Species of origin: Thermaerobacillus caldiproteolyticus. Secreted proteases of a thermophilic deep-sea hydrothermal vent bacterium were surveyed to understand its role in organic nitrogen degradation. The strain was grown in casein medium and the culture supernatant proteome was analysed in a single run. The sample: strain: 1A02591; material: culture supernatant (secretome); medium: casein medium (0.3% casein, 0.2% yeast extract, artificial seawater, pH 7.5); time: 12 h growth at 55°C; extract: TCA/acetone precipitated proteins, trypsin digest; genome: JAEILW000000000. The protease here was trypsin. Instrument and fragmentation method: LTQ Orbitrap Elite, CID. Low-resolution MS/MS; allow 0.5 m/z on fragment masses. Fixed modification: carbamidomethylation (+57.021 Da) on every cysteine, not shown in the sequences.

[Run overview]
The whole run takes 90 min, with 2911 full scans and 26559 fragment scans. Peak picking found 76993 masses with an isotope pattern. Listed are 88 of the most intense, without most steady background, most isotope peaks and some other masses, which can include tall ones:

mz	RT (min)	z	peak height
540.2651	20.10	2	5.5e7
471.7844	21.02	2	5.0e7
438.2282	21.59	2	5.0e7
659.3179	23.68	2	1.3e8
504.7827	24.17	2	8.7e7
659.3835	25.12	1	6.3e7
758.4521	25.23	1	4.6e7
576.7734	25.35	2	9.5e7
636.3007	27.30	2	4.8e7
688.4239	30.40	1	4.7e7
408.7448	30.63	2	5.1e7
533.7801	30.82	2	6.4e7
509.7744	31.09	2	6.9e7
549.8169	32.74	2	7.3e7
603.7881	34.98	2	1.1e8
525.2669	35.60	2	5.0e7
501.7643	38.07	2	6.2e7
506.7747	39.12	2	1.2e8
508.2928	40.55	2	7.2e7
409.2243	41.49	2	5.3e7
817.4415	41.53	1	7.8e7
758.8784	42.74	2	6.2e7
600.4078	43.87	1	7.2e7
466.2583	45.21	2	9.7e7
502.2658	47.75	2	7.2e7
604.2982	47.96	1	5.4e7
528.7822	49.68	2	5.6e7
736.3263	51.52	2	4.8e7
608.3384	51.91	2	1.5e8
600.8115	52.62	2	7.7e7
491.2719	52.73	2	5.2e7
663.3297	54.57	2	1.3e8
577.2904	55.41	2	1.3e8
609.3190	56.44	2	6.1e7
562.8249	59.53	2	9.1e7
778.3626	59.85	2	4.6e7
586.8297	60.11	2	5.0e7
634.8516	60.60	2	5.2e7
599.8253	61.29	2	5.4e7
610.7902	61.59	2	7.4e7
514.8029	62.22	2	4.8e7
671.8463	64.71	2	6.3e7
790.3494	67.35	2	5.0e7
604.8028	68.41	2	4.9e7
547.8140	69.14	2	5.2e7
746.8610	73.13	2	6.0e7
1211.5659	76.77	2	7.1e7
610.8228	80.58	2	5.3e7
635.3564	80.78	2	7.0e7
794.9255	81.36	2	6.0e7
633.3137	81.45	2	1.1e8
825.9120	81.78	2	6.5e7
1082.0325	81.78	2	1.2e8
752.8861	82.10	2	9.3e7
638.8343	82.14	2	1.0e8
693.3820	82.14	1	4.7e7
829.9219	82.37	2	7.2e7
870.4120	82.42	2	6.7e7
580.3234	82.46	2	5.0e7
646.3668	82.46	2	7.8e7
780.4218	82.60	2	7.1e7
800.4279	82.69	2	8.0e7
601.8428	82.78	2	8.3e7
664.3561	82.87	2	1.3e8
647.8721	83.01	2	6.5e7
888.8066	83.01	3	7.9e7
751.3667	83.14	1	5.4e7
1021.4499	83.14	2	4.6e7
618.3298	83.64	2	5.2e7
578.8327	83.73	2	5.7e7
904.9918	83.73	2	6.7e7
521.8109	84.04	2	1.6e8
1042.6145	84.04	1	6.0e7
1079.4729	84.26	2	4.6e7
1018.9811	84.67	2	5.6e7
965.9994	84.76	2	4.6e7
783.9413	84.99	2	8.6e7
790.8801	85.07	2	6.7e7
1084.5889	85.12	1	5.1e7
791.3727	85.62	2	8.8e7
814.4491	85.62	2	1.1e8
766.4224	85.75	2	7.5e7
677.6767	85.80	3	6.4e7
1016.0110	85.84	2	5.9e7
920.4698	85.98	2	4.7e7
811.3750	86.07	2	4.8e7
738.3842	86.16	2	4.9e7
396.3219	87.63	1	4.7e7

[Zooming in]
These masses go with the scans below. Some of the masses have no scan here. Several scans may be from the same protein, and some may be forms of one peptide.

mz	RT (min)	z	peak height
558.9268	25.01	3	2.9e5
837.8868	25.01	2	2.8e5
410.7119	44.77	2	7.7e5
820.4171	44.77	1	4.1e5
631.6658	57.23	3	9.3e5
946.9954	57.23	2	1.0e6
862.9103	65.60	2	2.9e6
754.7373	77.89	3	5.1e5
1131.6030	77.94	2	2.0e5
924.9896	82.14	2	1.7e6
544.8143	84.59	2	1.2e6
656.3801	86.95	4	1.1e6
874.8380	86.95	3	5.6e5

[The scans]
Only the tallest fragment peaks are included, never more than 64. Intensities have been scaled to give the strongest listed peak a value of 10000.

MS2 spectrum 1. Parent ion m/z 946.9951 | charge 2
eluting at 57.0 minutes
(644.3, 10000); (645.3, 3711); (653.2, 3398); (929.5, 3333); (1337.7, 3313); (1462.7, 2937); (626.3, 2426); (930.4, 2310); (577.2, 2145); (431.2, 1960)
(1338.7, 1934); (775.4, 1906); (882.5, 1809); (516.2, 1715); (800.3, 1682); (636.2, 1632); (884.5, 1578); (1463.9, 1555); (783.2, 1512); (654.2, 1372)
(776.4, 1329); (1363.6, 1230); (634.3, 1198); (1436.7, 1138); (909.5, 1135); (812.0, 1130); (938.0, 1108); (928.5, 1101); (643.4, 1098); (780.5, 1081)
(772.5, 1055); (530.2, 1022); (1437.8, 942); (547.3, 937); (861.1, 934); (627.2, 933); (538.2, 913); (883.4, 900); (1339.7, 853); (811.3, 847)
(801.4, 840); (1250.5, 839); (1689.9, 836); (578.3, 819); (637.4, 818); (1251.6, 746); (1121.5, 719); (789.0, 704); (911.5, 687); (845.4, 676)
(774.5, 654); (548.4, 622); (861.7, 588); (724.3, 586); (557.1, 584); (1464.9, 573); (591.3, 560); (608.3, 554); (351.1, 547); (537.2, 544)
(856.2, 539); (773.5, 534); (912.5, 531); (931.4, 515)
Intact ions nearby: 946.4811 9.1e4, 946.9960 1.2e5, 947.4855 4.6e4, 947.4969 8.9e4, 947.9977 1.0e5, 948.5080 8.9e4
Fragment matches: 1337.7: y12; 1462.7: b14; 431.2: y4; 1338.7: y12 iso1; 1463.9: b14 iso1; 1363.6: b13; 1436.7: y13; 909.5: y8; 938.0: precursor-H2O++; 643.4: y6; 772.5: y7; 530.2: y5; 1437.8: y13 iso1; 861.1: y16++; 538.2: b6-H2O; 811.3: y15++; 1250.5: b12; 1689.9: b16; 1251.6: b12 iso1; 1121.5: b11; 789.0: b15++; 911.5: y17++; 845.4: b16++; 773.5: y7 iso1
Proposed sequence: ATVGQVGNEQHELVNIGK
Estimated probability: 99%

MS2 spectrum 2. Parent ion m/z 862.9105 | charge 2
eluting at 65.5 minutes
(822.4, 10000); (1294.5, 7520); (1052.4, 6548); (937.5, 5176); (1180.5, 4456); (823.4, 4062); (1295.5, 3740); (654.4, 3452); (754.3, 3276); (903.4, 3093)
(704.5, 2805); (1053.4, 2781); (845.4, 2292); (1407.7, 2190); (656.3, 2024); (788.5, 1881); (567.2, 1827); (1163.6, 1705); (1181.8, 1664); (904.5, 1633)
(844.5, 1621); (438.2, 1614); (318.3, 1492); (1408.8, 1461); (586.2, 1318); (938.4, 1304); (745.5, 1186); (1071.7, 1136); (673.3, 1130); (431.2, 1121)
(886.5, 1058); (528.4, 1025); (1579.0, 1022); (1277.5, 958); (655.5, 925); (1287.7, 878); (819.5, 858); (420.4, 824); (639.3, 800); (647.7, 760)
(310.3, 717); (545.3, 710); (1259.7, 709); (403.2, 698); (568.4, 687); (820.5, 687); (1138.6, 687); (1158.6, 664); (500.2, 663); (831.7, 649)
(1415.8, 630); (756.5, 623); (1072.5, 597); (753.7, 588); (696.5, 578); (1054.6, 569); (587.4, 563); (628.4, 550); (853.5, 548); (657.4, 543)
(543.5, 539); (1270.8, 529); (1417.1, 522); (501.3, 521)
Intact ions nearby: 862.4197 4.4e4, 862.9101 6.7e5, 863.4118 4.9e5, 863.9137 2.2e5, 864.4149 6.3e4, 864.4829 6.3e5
Fragment matches: 822.4: y7; 1294.5: y11; 1052.4: y9; 937.5: y8; 1180.5: y10; 823.4: y7 iso1; 1295.5: y11 iso1; 654.4: y5; 754.3: y13++; 903.4: b8; 704.5: y12++; 1053.4: y9 iso1; 1407.7: y12; 656.3: b6-NH3; 788.5: b7; 567.2: y4; 904.5: b8 iso1; 438.2: y3; 318.3: b3; 1408.8: y12 iso1; 938.4: y8 iso1; 673.3: b6; 431.2: b4; 886.5: b8-NH3; 1277.5: y11-NH3; 655.5: y5 iso1; 1287.7: b12; 647.7: y11++; 310.3: y2; 545.3: b5; 568.4: y4 iso1; 1158.6: b11; 1415.8: b13; 657.4: b6-NH3 iso1
Proposed sequence: FAVLNQDDPASEQYK
Estimated probability: 99%

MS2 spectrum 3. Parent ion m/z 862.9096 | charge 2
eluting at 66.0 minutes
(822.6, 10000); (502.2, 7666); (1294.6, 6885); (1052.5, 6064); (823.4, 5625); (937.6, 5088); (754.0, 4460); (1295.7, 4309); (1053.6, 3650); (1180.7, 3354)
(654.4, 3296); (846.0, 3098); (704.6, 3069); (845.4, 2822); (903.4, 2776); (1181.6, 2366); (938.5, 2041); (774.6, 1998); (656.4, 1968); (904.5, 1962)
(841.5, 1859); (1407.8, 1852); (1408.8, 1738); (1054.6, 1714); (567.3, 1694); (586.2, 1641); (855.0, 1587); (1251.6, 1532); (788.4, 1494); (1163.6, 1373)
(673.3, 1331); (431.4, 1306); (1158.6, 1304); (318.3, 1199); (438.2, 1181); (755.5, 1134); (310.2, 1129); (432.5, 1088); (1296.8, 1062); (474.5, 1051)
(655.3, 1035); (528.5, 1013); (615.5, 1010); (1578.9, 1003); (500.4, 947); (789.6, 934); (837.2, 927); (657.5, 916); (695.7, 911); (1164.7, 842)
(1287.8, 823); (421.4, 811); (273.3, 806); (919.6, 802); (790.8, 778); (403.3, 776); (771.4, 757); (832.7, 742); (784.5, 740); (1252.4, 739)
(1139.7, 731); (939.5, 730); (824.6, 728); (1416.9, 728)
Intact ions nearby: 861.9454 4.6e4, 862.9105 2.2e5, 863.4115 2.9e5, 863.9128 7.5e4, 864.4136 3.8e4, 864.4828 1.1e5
Same precursor as scan 2. The peaks in common include scan 2's y7, y8, y9, y10, y11, y12, y12++ and y13++.
Fragment matches: 822.6: y7; 1294.6: y11; 1052.5: y9; 823.4: y7 iso1; 937.6: y8; 754.0: y13++; 1295.7: y11 iso1; 1053.6: y9 iso1; 1180.7: y10; 654.4: y5; 704.6: y12++; 903.4: b8; 1181.6: y10 iso1; 938.5: y8 iso1; 656.4: b6-NH3; 904.5: b8 iso1; 1407.8: y12; 1408.8: y12 iso1; 567.3: y4; 788.4: b7; 1163.6: y10-NH3; 673.3: b6; 431.4: b4; 1158.6: b11; 318.3: b3; 438.2: y3; 310.2: y2; 655.3: y5 iso1; 528.5: b5-NH3; 1578.9: b14; 789.6: y14++; 657.5: b6-NH3 iso1; 1164.7: y10-NH3 iso1; 1287.8: b12; 421.4: y3-NH3; 919.6: y8-H2O; 403.3: a4; 771.4: b7-NH3
Proposed sequence: FAVLNQDDPASEQYK
Estimated probability: 99%

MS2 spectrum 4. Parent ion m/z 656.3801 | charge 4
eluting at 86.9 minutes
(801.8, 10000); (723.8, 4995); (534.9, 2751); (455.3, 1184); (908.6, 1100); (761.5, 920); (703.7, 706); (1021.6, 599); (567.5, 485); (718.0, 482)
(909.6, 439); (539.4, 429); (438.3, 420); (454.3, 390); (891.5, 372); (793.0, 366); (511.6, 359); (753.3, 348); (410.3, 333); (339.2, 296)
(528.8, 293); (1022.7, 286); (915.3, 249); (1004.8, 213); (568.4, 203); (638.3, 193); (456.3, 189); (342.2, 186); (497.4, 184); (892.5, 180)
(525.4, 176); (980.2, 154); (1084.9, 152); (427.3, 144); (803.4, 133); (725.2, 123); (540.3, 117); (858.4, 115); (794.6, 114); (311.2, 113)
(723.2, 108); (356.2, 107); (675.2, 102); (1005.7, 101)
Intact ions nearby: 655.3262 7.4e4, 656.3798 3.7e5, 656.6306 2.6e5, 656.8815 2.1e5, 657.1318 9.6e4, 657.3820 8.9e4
Fragment matches: 801.8: y15++; 723.8: y20+++; 534.9: y15+++; 455.3: b5; 908.6: b9; 761.5: y21+++; 703.7: y13++; 1021.6: b10; 909.6: b9 iso1; 438.3: b5-NH3; 891.5: b9-NH3; 753.3: y14++; 1022.7: b10 iso1; 915.3: y17++; 456.3: b5 iso1; 892.5: b9-NH3 iso1
Proposed sequence: VGNALPLENIPVGTLVHNIELKPGK
Estimated probability: 90%

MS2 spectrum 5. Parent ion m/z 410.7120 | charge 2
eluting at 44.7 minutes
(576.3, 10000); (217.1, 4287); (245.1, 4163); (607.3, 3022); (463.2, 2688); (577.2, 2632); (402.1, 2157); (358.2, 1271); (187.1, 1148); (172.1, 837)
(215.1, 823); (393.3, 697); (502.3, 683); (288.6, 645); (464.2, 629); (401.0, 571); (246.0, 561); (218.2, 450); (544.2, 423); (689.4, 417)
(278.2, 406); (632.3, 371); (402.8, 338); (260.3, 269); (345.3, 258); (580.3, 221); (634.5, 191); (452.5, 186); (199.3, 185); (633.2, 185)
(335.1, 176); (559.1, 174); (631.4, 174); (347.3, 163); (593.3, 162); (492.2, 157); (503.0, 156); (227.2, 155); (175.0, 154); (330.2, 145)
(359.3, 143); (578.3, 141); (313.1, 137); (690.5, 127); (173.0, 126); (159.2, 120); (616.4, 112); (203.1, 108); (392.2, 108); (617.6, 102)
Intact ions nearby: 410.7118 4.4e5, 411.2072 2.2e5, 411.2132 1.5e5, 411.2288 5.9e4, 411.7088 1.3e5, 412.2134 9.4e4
Fragment matches: 576.3: y5; 217.1: a2; 245.1: b2; 463.2: y4; 577.2: y5 iso1; 358.2: b3; 288.6: y5++; 464.2: y4 iso1; 689.4: y6; 345.3: y6++; 359.3: b3 iso1; 690.5: y6 iso1
Proposed sequence: MILGACR
Estimated probability: 98%

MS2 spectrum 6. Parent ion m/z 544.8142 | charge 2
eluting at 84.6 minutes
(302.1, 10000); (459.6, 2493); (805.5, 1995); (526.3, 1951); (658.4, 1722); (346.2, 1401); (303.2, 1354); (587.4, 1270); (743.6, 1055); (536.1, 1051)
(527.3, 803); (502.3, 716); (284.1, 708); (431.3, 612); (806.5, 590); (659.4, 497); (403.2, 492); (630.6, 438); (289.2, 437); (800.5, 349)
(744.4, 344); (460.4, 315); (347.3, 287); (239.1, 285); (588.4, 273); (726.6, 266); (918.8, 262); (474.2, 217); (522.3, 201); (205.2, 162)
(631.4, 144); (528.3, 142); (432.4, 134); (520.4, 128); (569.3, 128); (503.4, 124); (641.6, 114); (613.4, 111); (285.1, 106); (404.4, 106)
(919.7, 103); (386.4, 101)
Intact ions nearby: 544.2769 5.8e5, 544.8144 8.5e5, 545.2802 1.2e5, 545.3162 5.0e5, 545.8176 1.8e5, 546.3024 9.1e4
Fragment matches: 459.6: y4 or y8++; 805.5: y7; 658.4: y6; 346.2: y3; 587.4: y5; 743.6: b7; 536.1: precursor-H2O++; 502.3: b5; 284.1: b3; 431.3: b4; 806.5: y7 iso1; 659.4: y6 iso1; 630.6: b6; 289.2: y2; 800.5: b8; 744.4: b7 iso1; 588.4: y5 iso1; 726.6: b7-NH3; 432.4: b4 iso1; 503.4: b5 iso1
Proposed sequence: GLLFAQLGNR
Estimated probability: 99%

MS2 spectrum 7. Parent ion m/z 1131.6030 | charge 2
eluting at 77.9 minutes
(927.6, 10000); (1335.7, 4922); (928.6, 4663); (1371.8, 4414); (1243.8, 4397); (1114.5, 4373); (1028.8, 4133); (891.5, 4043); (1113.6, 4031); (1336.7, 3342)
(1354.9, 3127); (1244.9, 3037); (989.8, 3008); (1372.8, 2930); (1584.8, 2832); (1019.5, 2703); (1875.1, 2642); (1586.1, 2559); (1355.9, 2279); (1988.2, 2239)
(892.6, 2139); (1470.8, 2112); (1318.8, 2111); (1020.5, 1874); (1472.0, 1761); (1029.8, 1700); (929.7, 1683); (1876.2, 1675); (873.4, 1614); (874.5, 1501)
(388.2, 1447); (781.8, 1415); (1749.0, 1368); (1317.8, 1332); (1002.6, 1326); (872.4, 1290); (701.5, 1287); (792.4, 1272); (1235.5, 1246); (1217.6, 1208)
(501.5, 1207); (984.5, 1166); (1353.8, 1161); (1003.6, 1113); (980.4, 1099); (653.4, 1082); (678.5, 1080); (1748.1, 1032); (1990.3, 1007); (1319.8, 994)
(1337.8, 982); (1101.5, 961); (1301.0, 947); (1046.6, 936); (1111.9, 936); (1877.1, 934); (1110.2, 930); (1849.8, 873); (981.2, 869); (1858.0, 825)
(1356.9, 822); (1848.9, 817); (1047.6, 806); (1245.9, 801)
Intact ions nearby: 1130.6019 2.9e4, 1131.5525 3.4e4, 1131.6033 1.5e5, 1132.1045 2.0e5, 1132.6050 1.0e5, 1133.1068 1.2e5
Fragment matches: 927.6: y8; 1335.7: b12; 928.6: y8 iso1; 1371.8: y12; 1243.8: y11; 891.5: b8; 1336.7: b12 iso1; 1244.9: y11 iso1; 1372.8: y12 iso1; 1584.8: y14; 1019.5: b9; 1875.1: b17; 1988.2: b18; 892.6: b8 iso1; 1470.8: y13; 1020.5: b9 iso1; 1876.2: b17 iso1; 388.2: y3; 1749.0: y15 iso1; 1002.6: b9-NH3; 701.5: y6; 792.4: b7; 1217.6: b11-NH3; 501.5: y4; 1353.8: y12-H2O; 678.5: b6; 1748.1: y15; 1046.6: y18++; 1849.8: y16 iso1; 1858.0: b17-NH3; 1848.9: y16
Proposed sequence: IGDKTYNVQNTTPESLILQK
Estimated probability: 99%

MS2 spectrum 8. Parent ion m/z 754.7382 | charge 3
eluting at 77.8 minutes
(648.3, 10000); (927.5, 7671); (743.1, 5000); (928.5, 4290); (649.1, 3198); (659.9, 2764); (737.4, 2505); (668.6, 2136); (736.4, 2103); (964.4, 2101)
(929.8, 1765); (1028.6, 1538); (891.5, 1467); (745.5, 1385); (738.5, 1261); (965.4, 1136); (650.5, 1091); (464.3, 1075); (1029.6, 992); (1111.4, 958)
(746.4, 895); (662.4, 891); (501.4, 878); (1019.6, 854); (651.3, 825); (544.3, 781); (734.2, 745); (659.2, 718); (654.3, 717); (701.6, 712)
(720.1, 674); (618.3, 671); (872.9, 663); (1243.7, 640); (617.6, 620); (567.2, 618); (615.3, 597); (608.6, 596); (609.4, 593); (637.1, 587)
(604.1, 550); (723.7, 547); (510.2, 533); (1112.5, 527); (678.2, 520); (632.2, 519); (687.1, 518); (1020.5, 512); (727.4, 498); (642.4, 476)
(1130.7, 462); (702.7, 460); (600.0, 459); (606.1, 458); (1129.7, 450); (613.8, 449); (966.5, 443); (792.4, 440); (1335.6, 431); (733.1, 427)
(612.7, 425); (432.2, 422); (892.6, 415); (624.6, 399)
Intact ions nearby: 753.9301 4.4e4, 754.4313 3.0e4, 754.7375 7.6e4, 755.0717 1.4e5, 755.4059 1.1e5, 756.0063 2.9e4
Same neutral mass as scan 7, at another charge and at about the same time. The peaks in common include that scan's b7, b8, b9, b12, y4, y6, y8 and y11.
Fragment matches: 927.5: y8; 928.5: y8 iso1; 668.6: b12++; 736.4: y13++; 1028.6: y9; 891.5: b8; 650.5: a6; 464.3: y8++; 1029.6: y9 iso1; 501.4: y4; 1019.6: b9; 701.6: y6; 1243.7: y11; 567.2: b10++; 1020.5: b9 iso1; 1129.7: y10; 792.4: b7; 1335.6: b12; 892.6: b8 iso1
Proposed sequence: IGDKTYNVQNTTPESLILQK
Estimated probability: 90%

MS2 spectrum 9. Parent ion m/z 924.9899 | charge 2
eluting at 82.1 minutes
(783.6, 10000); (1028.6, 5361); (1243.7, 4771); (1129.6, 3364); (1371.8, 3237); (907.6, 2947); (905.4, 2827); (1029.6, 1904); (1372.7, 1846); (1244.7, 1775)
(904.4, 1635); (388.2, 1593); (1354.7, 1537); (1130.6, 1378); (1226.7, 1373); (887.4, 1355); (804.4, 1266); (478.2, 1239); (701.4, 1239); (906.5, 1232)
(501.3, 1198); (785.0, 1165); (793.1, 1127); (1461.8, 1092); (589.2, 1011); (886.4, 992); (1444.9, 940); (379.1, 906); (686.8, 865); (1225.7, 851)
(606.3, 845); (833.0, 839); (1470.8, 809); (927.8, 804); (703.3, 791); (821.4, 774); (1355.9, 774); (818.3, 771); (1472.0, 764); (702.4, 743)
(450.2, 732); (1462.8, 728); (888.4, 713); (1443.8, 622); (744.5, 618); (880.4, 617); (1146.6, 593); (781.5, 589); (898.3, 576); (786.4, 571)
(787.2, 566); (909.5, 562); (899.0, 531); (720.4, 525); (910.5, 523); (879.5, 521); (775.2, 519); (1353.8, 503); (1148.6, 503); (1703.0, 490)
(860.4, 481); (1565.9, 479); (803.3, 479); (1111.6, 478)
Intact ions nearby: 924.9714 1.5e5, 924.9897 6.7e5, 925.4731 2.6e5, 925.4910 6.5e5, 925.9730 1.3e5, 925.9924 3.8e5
Relative to scan 7, this peptide measures about 413.23 Da lighter. Shared peaks include that scan's y3, y4, y6, y11, y12 and y13. Shifted by that mass: that scan's b7 to 379.1 (b3 here), b8 to 478.2 (b4 here), b9 to 606.3 (b5 here), b17 to 1461.8 (b13 here).
Fragment matches: 1028.6: y9; 1243.7: y11; 1129.6: y10; 1371.8: y12; 905.4: b8-NH3; 1029.6: y9 iso1; 1372.7: y12 iso1; 1244.7: y11 iso1; 904.4: b8-H2O; 388.2: y3; 1354.7: y12-NH3; 1130.6: y10 iso1; 1226.7: y11-NH3; 804.4: b7-NH3; 478.2: b4; 701.4: y6; 906.5: b8-NH3 iso1; 501.3: y4; 793.1: y14++; 1461.8: b13; 589.2: b5-NH3; 379.1: b3; 686.8: y12++; 1225.7: y11-H2O; 606.3: b5; 1470.8: y13; 703.3: b6-NH3; 821.4: b7; 1355.9: y12-NH3 iso1; 450.2: a4; 1462.8: b13 iso1; 1443.8: b13-H2O; 909.5: y8-H2O; 720.4: b6; 1353.8: y12-H2O; 1148.6: b10; 1703.0: b15; 803.3: b7-H2O; 1111.6: y10-H2O
Proposed sequence: TYNVQNTTPESLILQK
Estimated probability: 99%

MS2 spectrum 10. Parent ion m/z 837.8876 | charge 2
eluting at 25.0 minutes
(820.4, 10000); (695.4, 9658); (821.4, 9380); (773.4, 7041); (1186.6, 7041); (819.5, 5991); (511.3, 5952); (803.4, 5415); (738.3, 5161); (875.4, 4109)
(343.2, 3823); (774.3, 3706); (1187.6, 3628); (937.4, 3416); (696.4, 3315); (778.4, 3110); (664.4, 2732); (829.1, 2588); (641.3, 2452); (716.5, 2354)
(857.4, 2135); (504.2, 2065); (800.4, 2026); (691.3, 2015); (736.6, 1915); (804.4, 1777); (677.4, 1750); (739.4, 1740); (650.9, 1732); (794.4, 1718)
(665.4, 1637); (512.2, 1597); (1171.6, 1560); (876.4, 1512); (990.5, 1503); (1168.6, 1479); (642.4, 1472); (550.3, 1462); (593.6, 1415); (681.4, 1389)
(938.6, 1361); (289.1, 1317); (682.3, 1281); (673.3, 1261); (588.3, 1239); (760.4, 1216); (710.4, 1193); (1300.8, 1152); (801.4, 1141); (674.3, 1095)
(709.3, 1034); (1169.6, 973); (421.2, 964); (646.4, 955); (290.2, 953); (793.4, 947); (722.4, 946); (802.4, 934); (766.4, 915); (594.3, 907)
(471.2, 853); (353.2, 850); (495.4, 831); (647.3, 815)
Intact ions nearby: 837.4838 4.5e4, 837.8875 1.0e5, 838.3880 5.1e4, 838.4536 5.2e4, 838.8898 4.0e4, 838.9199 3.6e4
Fragment matches: 1186.6: y12; 738.3: y8; 875.4: y9; 1187.6: y12 iso1; 937.4: b9; 829.1: precursor-H2O++; 641.3: y7; 716.5: y14++; 857.4: y9-H2O; 504.2: y6; 800.4: b8; 739.4: y8 iso1; 650.9: y13++; 1171.6: b11; 876.4: y9 iso1; 990.5: y10; 1168.6: y12-H2O; 938.6: b9 iso1; 1300.8: y13; 801.4: b8 iso1; 1169.6: y12-H2O iso1; 471.2: b5-H2O
Proposed sequence: GSVMNPVDHPHGGGEGK
Estimated probability: 99%

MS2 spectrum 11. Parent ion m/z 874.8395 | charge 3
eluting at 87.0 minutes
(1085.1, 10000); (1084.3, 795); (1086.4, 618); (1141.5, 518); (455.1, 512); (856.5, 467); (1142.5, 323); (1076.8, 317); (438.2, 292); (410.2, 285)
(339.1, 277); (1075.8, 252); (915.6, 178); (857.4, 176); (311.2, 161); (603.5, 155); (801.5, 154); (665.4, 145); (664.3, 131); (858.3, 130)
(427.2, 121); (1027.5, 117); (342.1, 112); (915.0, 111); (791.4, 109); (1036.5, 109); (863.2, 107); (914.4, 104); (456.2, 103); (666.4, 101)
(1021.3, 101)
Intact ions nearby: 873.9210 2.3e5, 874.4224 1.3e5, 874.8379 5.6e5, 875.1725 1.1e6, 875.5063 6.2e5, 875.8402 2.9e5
Fragment matches: 1085.1: y20++; 1141.5: y21++; 455.1: b5; 438.2: b5-NH3; 456.2: b5 iso1
Proposed sequence: VGNALPLENIPVGTLVHNIELKPGK
Estimated probability: 90%

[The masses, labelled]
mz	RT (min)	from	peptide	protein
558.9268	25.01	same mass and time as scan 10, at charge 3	GSVMNPVDHPHGGGEGK	rplB
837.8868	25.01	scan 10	GSVMNPVDHPHGGGEGK	rplB
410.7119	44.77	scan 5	MILGACR	rplB
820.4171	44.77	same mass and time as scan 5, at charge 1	MILGACR	rplB
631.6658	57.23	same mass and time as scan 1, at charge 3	ATVGQVGNEQHELVNIGK	rplB
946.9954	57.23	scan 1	ATVGQVGNEQHELVNIGK	rplB
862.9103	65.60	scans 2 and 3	FAVLNQDDPASEQYK	murE
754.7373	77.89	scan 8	IGDKTYNVQNTTPESLILQK	murE
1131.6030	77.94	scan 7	IGDKTYNVQNTTPESLILQK	murE
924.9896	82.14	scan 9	TYNVQNTTPESLILQK	murE
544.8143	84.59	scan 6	GLLFAQLGNR	murE
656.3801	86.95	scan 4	VGNALPLENIPVGTLVHNIELKPGK	rplB
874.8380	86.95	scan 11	VGNALPLENIPVGTLVHNIELKPGK	rplB

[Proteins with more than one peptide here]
- Scans 1, 4, 5, 10 and 11: 4 peptides of Large ribosomal subunit protein uL2 (rplB, A0A7W0C0G5, Thermaerobacillus caldiproteolyticus). These scans cover residues 126-150, 183-207 and 222-238 of its 276 residues.
- Scans 2, 3, 6, 7, 8 and 9: 4 peptides of UDP-N-acetylmuramoyl-L-alanyl-D-glutamate--2,6-diaminopimelate ligase (murE, A0A7V9Z4W7, Thermaerobacillus caldiproteolyticus). These scans cover residues 140-159, 218-227 and 235-249 of its 490 residues.